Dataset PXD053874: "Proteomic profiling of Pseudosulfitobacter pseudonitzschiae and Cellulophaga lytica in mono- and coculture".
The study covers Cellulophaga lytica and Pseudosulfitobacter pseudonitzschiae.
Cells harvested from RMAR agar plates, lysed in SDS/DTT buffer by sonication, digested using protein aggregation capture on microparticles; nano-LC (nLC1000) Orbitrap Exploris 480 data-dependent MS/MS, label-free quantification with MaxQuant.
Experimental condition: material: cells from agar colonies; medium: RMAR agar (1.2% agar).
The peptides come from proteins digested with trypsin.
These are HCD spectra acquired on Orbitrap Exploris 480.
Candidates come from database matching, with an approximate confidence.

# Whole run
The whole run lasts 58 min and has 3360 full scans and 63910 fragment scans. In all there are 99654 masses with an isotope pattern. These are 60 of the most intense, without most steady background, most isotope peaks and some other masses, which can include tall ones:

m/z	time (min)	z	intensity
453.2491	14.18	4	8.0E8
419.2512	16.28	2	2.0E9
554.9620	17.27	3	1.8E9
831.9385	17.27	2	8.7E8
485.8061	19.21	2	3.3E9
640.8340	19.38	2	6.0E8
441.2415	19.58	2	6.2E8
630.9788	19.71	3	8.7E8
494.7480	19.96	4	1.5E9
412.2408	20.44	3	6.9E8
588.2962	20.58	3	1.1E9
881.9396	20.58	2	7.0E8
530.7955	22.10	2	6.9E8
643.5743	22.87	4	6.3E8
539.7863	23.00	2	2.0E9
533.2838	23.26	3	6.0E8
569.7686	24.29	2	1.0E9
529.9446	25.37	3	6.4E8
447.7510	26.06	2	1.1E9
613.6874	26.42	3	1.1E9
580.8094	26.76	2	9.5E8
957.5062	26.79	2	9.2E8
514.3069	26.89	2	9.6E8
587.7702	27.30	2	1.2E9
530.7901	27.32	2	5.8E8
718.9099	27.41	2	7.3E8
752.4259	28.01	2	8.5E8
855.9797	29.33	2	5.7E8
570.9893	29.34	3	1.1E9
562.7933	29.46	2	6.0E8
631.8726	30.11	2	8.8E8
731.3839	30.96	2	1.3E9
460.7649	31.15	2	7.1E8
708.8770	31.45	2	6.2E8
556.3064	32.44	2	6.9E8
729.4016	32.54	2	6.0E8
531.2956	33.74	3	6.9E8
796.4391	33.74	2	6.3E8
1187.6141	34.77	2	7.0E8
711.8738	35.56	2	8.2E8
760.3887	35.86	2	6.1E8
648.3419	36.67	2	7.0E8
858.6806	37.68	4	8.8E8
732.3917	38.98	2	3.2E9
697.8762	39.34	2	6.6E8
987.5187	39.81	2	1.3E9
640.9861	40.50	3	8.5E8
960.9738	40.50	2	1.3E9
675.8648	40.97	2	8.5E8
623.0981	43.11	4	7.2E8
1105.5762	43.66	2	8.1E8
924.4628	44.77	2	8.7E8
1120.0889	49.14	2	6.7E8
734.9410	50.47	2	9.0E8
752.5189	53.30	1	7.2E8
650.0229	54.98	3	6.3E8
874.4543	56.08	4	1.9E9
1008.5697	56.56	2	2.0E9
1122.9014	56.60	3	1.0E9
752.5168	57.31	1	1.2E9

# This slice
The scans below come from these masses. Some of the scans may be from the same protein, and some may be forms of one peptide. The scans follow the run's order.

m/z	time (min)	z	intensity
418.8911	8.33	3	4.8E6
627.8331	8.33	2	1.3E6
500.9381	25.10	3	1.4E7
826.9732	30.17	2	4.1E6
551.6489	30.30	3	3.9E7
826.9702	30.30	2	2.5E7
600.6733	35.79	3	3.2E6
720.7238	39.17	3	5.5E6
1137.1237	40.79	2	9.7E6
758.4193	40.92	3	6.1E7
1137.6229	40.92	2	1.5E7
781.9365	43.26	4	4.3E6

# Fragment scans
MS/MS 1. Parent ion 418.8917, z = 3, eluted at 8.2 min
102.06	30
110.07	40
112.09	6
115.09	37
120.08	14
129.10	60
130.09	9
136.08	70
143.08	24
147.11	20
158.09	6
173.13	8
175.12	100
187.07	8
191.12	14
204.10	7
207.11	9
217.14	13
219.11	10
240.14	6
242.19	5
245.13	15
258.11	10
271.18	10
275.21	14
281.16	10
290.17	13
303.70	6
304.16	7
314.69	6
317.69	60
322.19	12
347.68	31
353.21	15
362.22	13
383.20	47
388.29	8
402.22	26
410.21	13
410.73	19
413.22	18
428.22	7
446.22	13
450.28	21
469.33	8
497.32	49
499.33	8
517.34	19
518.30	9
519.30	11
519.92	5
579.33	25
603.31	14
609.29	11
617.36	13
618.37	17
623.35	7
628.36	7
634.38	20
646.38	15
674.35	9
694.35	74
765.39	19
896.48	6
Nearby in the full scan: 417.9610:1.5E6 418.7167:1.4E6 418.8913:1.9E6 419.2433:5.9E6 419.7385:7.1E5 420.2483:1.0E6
What each peak is: 102.06 (E immonium) | 129.10 (y1-18) | 130.09 (y1-17) | 136.08 (Y immonium) | 147.11 (y1) | 240.14 (b2-18) | 275.21 (y2) | 314.69 (y5-18^2+) | 388.29 (y3) | 413.22 (parent-17^3+) | 428.22 (b4-18) | 446.22 (b4) | 499.33 (y4-18) | 517.34 (y4) | 609.29 (b5) | 628.36 (y5-18) | 646.38 (y5) | 896.48 (y7)
Peptide call: KETSYEEIKK, probability 99%

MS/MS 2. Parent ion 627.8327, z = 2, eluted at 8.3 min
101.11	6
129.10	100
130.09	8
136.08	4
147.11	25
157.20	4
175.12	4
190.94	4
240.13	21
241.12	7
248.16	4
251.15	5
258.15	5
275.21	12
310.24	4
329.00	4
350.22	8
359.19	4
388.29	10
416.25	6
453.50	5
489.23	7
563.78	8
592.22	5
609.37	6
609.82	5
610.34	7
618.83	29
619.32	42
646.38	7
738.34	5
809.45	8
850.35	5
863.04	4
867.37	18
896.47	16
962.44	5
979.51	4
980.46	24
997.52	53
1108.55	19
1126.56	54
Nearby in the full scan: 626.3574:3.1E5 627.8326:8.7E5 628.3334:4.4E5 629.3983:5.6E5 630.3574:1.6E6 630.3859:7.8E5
The same neutral mass as scan 1, at another charge and at about the same time. The peaks in common include that scan's y1, y2, y3, y5 and y7.
What each peak is: 101.11 (a1) | 129.10 (y1-18) | 130.09 (y1-17) | 136.08 (Y immonium) | 147.11 (y1) | 240.13 (b2-18) | 241.12 (b2-17) | 258.15 (b2) | 275.21 (y2) | 359.19 (b3) | 388.29 (y3) | 563.78 (y9^2+) | 618.83 (parent-18^2+) | 619.32 (parent-17^2+) | 646.38 (y5) | 738.34 (b6) | 850.35 (b7-17) | 867.37 (b7) | 896.47 (y7) | 962.44 (b8-18) | 979.51 (y8-18) | 980.46 (b8) | 997.52 (y8) | 1108.55 (b9) | 1126.56 (y9)
Peptide call: KETSYEEIKK, probability 99%

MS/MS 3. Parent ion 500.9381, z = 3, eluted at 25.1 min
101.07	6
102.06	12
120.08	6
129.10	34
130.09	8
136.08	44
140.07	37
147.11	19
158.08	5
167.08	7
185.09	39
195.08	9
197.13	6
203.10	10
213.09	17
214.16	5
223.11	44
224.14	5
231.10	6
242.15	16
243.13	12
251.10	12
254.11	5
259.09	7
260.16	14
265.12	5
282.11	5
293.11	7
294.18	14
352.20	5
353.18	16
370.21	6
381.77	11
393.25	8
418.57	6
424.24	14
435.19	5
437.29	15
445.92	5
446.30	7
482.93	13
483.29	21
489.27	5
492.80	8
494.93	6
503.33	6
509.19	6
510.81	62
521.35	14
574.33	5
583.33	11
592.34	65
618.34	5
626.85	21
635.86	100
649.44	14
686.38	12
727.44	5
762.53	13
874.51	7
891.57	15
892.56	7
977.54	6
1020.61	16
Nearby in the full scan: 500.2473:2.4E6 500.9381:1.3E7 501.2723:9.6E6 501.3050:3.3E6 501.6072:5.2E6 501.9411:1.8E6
What each peak is: 102.06 (a1) | 120.08 (F immonium) | 129.10 (y1-18) | 130.09 (y1-17) | 136.08 (Y immonium) | 147.11 (y1) | 197.13 (y3^2+) | 203.10 (a2) | 213.09 (b2-18) | 223.11 (int(SY-28)) | 231.10 (b2) | 243.13 (int(EI)) | 251.10 (int(SY)) | 259.09 (int(EE)) | 265.12 (int(YE-28)) | 293.11 (int(YE)) | 294.18 (y2) | 381.77 (y6^2+) | 393.25 (y3) | 424.24 (y10^3+) | 437.29 (y7-18^2+) | 494.93 (parent-18^3+) | 509.19 (int(SYEE)) | 510.81 (y8^2+) | 521.35 (y4) | 583.33 (y9-18^2+) | 592.34 (y9^2+) | 626.85 (y10-18^2+) | 635.86 (y10^2+) | 649.44 (y5) | 686.38 (y11^2+) | 762.53 (y6) | 891.57 (y7) | 1020.61 (y8)
Peptide call: ETSYEEIKKVFK, probability 99%

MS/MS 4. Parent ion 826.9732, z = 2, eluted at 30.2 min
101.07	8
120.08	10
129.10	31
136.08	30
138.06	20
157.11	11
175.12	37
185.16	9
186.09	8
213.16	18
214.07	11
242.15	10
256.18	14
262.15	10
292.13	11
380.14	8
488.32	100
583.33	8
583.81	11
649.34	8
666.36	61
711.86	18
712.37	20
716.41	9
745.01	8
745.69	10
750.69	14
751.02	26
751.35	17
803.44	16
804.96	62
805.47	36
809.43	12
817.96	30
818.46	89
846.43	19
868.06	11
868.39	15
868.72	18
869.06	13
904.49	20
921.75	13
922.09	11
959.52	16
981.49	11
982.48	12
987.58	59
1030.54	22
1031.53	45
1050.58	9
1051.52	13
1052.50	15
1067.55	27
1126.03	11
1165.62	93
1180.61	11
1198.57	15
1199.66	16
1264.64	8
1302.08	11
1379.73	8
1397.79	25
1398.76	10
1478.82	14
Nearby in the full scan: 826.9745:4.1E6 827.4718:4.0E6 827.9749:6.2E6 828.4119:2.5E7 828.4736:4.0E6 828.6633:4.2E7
What each peak is: 157.11 (y1-18) | 175.12 (y1) | 256.18 (b2) | 488.32 (y4) | 649.34 (b6-17) | 666.36 (b6) | 817.96 (parent-18^2+) | 818.46 (parent-17^2+) | 987.58 (y9) | 1050.58 (b10) | 1165.62 (b11) | 1199.66 (y11) | 1379.73 (b13) | 1478.82 (b14)
Peptide call: RVPTPDVSVVDLTVR, probability 99%

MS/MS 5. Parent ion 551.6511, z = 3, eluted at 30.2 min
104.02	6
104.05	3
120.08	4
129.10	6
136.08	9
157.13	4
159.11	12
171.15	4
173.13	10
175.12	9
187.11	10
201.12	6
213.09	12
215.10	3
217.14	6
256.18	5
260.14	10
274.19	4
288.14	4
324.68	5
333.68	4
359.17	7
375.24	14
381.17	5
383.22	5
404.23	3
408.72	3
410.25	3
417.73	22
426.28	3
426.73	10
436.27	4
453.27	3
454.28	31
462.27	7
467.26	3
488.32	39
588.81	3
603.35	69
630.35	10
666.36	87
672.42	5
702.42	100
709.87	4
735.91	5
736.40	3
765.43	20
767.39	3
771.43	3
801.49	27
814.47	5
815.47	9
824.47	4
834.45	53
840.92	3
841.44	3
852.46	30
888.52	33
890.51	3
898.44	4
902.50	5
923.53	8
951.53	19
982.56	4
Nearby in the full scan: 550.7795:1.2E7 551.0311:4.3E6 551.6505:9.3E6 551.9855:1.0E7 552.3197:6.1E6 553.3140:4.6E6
Same neutral mass as scan 4, at another charge and at about the same time. Shared peaks include scan 4's b2, b6, y1 and y4.
What each peak is: 159.11 (int(VS-28)) | 173.13 (int(TV-28)) | 175.12 (y1) | 187.11 (int(VS)) | 201.12 (int(TV)) | 213.09 (int(PD)) | 215.10 (int(DV)) | 256.18 (b2) | 274.19 (y2) | 324.68 (b6-18^2+) | 333.68 (b6^2+) | 375.24 (y3) | 383.22 (b7^2+) | 417.73 (b8-18^2+) | 426.28 (a4) | 426.73 (b8^2+) | 436.27 (b4-18) | 454.28 (b4) | 467.26 (b9-18^2+) | 488.32 (y4) | 603.35 (y5) | 666.36 (b6) | 702.42 (y6) | 765.43 (b7) | 801.49 (y7) | 834.45 (b8-18) | 852.46 (b8) | 888.52 (y8) | 923.53 (a9) | 951.53 (b9)
Peptide call: RVPTPDVSVVDLTVR, probability 99%

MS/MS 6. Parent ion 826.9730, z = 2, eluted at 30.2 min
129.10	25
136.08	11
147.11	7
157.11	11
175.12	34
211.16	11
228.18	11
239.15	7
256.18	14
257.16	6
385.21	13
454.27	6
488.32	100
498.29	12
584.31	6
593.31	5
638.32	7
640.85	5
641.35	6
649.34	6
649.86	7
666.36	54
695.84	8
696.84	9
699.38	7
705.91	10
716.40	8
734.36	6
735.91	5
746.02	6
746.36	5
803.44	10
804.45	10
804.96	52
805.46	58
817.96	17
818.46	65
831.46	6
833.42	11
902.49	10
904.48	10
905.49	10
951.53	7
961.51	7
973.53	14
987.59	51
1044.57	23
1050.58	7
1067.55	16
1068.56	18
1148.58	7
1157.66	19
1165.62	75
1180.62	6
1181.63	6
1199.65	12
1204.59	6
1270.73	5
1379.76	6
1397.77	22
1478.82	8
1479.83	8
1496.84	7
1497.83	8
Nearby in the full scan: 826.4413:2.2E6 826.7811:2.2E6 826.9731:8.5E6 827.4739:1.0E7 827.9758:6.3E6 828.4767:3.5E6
Same neutral mass as scan 5, in a different charge state and at about the same time. The peaks in common include that scan's b2, b4, b6, b9, y1 and y4.
What each peak is: 157.11 (y1-18) | 175.12 (y1) | 228.18 (a2) | 239.15 (b2-17) | 256.18 (b2) | 257.16 (y2-17) | 454.27 (b4) | 488.32 (y4) | 649.34 (b6-17) | 666.36 (b6) | 699.38 (y13^2+) | 817.96 (parent-18^2+) | 818.46 (parent-17^2+) | 951.53 (b9) | 987.59 (y9) | 1050.58 (b10) | 1148.58 (b11-17) | 1165.62 (b11) | 1199.65 (y11) | 1379.76 (b13) | 1397.77 (y13) | 1478.82 (b14) | 1479.83 (b14 13C) | 1496.84 (y14)
Peptide call: RVPTPDVSVVDLTVR, probability 99%

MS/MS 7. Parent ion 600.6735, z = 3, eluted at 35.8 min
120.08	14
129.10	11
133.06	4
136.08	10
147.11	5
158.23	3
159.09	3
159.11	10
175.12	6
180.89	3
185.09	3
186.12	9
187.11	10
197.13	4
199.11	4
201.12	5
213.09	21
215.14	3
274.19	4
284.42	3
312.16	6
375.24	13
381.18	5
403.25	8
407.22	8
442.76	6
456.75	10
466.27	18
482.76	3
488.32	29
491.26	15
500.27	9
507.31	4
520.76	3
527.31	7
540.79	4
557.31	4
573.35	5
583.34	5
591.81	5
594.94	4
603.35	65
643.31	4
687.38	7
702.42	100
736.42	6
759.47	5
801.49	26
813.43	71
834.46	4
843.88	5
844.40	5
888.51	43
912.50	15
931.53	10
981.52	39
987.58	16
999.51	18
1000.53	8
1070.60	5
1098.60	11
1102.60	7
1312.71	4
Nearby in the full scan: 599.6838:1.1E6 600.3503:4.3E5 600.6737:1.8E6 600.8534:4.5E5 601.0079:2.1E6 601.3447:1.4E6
Compared with scan 4, the neutral mass is about 147.07 Da heavier. Shared peaks include that scan's y1, y4 and y9. Moved by the same mass: scan 4's b2 to 403.25 (b3 here), b6 to 813.43 (b7 here).
What each peak is: 120.08 (F immonium) | 159.11 (int(VS-28)) | 175.12 (y1) | 185.09 (int(PD-28)) | 187.11 (int(VS)) | 197.13 (int(VP)) | 199.11 (int(PT)) | 201.12 (int(TV)) | 213.09 (int(PD)) | 215.14 (int(LT)) | 274.19 (y2) | 312.16 (int(PDV)) | 375.24 (y3) | 403.25 (b3) | 407.22 (b7^2+) | 456.75 (b8^2+) | 488.32 (y4) | 491.26 (b9-18^2+) | 500.27 (b9^2+) | 540.79 (b10-18^2+) | 583.34 (b5-18) | 603.35 (y5) | 702.42 (y6) | 801.49 (y7) | 813.43 (b7) | 888.51 (y8) | 912.50 (b8) | 981.52 (b9-18) | 987.58 (y9) | 1070.60 (a10) | 1098.60 (b10) | 1102.60 (y10)
Peptide call: FRVPTPDVSVVDLTVR, probability 99%

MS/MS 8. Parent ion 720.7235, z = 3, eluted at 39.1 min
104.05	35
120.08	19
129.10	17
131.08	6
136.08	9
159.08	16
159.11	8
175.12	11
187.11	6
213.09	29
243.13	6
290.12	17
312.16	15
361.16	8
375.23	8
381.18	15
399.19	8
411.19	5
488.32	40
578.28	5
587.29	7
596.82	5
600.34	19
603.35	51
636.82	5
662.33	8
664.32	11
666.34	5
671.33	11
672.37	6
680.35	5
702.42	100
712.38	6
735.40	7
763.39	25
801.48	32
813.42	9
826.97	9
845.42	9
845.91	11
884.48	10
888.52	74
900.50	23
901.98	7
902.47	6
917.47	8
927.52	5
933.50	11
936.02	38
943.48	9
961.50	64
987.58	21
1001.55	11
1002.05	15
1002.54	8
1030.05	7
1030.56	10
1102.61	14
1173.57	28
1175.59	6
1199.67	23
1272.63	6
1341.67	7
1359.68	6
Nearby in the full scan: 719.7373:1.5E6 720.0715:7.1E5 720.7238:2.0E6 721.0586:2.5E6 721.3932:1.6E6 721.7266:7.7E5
Against scan 7, the neutral mass is about 360.15 Da heavier. Shared peaks include scan 7's y3, y4, y5, y6, y7, y8, y9 and y10. Shifted by that mass, divided by the ion's charge: that scan's b3 to 763.39 (b7 here), b7 to 1173.57 (b11 here), b7^2+ to 587.29 (b11^2+ here), b8 to 1272.63 (b12 here), b8^2+ to 636.82 (b12^2+ here).
What each peak is: 104.05 (M immonium) | 120.08 (F immonium) | 131.08 (a2) | 159.08 (b2) | 159.11 (int(VS-28)) | 175.12 (y1) | 187.11 (int(VS)) | 213.09 (int(PD)) | 290.12 (b3) | 312.16 (int(PDV)) | 361.16 (b4) | 375.23 (y3) | 399.19 (int(PDVS)) | 411.19 (int(PTPD)) | 488.32 (y4) | 578.28 (b11-18^2+) | 587.29 (b11^2+) | 600.34 (y11^2+) | 603.35 (y5) | 636.82 (b12^2+) | 664.32 (b6) | 671.33 (b13-18^2+) | 680.35 (b13^2+) | 702.42 (y6) | 735.40 (a7) | 763.39 (b7) | 801.48 (y7) | 826.97 (y15^2+) | 888.52 (y8) | 900.50 (y16^2+) | 933.50 (a9) | 936.02 (y17^2+) | 943.48 (b9-18) | 961.50 (b9) | 987.58 (y9) | 1001.55 (y18^2+) | 1002.05 (y18^2+ 13C) | 1030.05 (y19^2+) | 1030.56 (y19^2+ 13C) | 1102.61 (y10) | 1173.57 (b11) | 1199.67 (y11) | 1272.63 (b12) | 1341.67 (b13-18) | 1359.68 (b13)
Peptide call: TGMAFRVPTPDVSVVDLTVR, probability 99%

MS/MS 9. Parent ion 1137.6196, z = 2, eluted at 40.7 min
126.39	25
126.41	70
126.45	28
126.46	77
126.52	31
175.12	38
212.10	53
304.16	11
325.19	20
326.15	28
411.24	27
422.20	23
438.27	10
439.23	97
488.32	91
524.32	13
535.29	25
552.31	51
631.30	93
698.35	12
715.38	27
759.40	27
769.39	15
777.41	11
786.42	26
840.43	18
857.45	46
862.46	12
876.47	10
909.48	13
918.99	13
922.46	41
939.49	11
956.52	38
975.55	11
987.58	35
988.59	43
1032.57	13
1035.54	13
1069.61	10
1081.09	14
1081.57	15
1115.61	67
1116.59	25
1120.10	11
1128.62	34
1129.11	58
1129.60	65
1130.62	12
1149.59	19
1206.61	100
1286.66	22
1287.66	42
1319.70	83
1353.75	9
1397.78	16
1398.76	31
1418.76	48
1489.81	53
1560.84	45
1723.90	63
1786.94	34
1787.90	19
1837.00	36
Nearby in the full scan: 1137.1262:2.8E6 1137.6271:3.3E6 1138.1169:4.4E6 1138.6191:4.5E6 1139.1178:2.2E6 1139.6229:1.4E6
What each peak is: 175.12 (y1) | 488.32 (y4) | 759.40 (b7-18) | 777.41 (b7) | 786.42 (b15^2+) | 876.47 (b8) | 987.58 (y9) | 988.59 (y9 13C) | 1286.66 (b12) | 1287.66 (b12 13C)
Peptide call: LTGMAFRVPTPDVSVVDLTVR picked at isotope +1, probability 90%

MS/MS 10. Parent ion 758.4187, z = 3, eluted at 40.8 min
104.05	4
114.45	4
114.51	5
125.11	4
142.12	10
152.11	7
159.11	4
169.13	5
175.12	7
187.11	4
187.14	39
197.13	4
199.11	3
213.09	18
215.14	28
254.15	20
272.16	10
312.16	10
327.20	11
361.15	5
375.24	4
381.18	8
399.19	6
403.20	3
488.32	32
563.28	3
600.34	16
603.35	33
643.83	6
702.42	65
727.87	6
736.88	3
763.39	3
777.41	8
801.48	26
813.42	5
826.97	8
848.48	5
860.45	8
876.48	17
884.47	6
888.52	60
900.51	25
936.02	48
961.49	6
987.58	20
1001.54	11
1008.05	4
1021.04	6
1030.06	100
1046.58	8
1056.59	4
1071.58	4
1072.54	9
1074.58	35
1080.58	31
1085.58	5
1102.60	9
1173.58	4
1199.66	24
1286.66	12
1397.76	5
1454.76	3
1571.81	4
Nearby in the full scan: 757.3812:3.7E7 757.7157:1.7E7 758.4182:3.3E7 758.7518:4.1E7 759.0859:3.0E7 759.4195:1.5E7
Against scan 8, this peptide measures about 113.09 Da heavier. Shared peaks include that scan's y10, y11, y11^2+, y15^2+, y16^2+, y17^2+, y18^2+ and y19^2+. Shifted by that mass: scan 8's b2 to 272.16 (b3 here), b3 to 403.20 (b4 here), b6 to 777.41 (b7 here), b7 to 876.48 (b8 here), b9 to 1074.58 (b10 here).
What each peak is: 104.05 (M immonium) | 159.11 (int(VS-28)) | 175.12 (y1) | 187.11 (int(VS)) | 187.14 (a2) | 197.13 (b2-18) | 199.11 (int(PT)) | 213.09 (int(PD)) | 215.14 (b2) | 254.15 (b3-18) | 272.16 (b3) | 312.16 (int(PDV)) | 361.15 (int(TGMA)) | 375.24 (y3) | 399.19 (int(PDVS)) | 403.20 (b4) | 488.32 (y4) | 600.34 (y11^2+) | 603.35 (y5) | 643.83 (b12^2+) | 702.42 (y6) | 727.87 (b14-18^2+) | 736.88 (b14^2+) | 777.41 (b7) | 801.48 (y7) | 826.97 (y15^2+) | 848.48 (a8) | 876.48 (b8) | 884.47 (b17-18^2+) | 888.52 (y8) | 900.51 (y16^2+) | 936.02 (y17^2+) | 987.58 (y9) | 1001.54 (y18^2+) | 1021.04 (y19-18^2+) | 1030.06 (y19^2+) | 1046.58 (a10) | 1071.58 (y20-18^2+) | 1074.58 (b10) | 1080.58 (y20^2+) | 1085.58 (y10-17) | 1102.60 (y10) | 1199.66 (y11) | 1286.66 (b12) | 1397.76 (y13)
Peptide call: LTGMAFRVPTPDVSVVDLTVR, probability 99%

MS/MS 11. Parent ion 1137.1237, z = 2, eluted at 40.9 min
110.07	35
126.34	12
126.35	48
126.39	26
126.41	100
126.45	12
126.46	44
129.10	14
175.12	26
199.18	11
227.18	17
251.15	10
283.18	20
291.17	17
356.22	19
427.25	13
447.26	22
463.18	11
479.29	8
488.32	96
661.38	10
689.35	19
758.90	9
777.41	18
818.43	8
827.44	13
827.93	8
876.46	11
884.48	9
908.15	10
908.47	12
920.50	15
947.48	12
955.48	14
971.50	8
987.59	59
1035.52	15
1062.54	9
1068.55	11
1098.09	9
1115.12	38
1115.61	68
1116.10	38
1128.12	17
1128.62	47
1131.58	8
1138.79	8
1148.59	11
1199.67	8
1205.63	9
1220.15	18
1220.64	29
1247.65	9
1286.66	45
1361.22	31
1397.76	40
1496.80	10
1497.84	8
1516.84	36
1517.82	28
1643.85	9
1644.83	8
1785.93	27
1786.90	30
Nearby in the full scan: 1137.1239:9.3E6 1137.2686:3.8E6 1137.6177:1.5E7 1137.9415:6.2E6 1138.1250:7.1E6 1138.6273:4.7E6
Same neutral mass as scan 10, in a different charge state and at about the same time. The peaks in common include that scan's b7, b8, b12, y1, y4, y9, y11 and y13.
What each peak is: 175.12 (y1) | 488.32 (y4) | 777.41 (b7) | 827.44 (b16-17^2+) | 876.46 (b8) | 987.59 (y9) | 1128.12 (parent-18^2+) | 1128.62 (parent-17^2+) | 1199.67 (y11) | 1286.66 (b12) | 1397.76 (y13) | 1785.93 (b17)
Peptide call: LTGMAFRVPTPDVSVVDLTVR, probability 90%
Another precursor seems to contribute: LLEAFDPGKPVFDVDIHPTAVIDSTATIGVGSK, 3+, precursor 1137.27. Ions: 227.18 (b2) | 291.17 (y3) | 356.22 (b3) | 427.25 (b4) | 447.26 (y5) | 689.35 (b6)

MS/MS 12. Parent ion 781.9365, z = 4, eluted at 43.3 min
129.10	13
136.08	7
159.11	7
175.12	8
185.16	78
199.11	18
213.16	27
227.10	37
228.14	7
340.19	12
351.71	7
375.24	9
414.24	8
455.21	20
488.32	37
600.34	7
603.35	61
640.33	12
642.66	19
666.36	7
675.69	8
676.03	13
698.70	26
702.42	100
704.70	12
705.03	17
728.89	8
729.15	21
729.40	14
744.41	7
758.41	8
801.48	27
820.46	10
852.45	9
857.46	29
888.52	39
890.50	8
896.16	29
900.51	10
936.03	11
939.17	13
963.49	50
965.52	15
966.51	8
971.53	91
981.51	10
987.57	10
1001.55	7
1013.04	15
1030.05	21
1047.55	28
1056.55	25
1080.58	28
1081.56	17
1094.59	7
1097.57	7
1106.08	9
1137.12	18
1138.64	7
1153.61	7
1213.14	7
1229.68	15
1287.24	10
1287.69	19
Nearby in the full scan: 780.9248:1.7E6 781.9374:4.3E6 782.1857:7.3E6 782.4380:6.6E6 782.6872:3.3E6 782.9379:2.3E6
Against scan 10, this peptide measures about 851.48 Da heavier. Shared peaks include scan 10's y7, y8, y11^2+, y16^2+, y17^2+, y18^2+, y19^2+ and y20^2+.
What each peak is: 175.12 (y1) | 185.16 (a2) | 199.11 (int(PT)) | 213.16 (b2) | 227.10 (int(PE)) | 340.19 (int(IPE)) | 351.71 (y6^2+) | 375.24 (y3) | 414.24 (int(LN(+0.98)GK)) | 455.21 (int(PELN(+0.98))) | 488.32 (y4) | 600.34 (y11^2+) | 603.35 (y5) | 640.33 (int(PELN(+0.98)GK)) | 702.42 (y6) | 728.89 (y27^4+) | 729.15 (y27^4+ 13C) | 729.40 (y27^4+ 13C2) | 758.41 (y21^3+) | 801.48 (y7) | 888.52 (y8) | 896.16 (y25^3+) | 900.51 (y16^2+) | 936.03 (y17^2+) | 939.17 (y26^3+) | 971.53 (y27^3+) | 1001.55 (y18^2+) | 1030.05 (y19^2+) | 1080.58 (y20^2+) | 1137.12 (y21^2+) | 1153.61 (b22-18^2+) | 1229.68 (y23^2+)
Peptide call: VIPELN(+0.98)GKLTGMAFRVPTPDVSVVDLTVR, probability 75%; VIPELNGKLTGMAFRVPTPDVSVVDLTVR picked at isotope +1, probability 15%
The 1 Da shift has two readings: isotope or deamidation.

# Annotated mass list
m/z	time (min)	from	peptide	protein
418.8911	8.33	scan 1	KETSYEEIKK	Glyceraldehyde-3-phosphate dehydrogenase (F0R9S0)
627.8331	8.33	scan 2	KETSYEEIKK	Glyceraldehyde-3-phosphate dehydrogenase (F0R9S0)
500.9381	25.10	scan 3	ETSYEEIKKVFK	Glyceraldehyde-3-phosphate dehydrogenase (F0R9S0)
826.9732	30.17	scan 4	RVPTPDVSVVDLTVR	Glyceraldehyde-3-phosphate dehydrogenase (F0R9S0)
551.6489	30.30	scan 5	RVPTPDVSVVDLTVR	Glyceraldehyde-3-phosphate dehydrogenase (F0R9S0)
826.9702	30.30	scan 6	RVPTPDVSVVDLTVR	Glyceraldehyde-3-phosphate dehydrogenase (F0R9S0)
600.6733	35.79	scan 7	FRVPTPDVSVVDLTVR	Glyceraldehyde-3-phosphate dehydrogenase (F0R9S0)
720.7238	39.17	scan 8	TGMAFRVPTPDVSVVDLTVR	Glyceraldehyde-3-phosphate dehydrogenase (F0R9S0)
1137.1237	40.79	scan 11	LTGMAFRVPTPDVSVVDLTVR	Glyceraldehyde-3-phosphate dehydrogenase (F0R9S0)
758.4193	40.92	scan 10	LTGMAFRVPTPDVSVVDLTVR	Glyceraldehyde-3-phosphate dehydrogenase (F0R9S0)
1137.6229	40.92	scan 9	LTGMAFRVPTPDVSVVDLTVR picked at isotope +1	Glyceraldehyde-3-phosphate dehydrogenase (F0R9S0)
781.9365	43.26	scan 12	VIPELN(+0.98)GKLTGMAFRVPTPDVSVVDLTVR (uncertain)	Glyceraldehyde-3-phosphate dehydrogenase (F0R9S0)

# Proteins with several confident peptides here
- Scans 1, 2, 3, 4, 5, 6, 7, 8, 9, 10, 11 and 12: 7 peptides of Glyceraldehyde-3-phosphate dehydrogenase (Celly_2598, F0R9S0). These scans cover residues 219-247 and 250-262 of its 333 residues.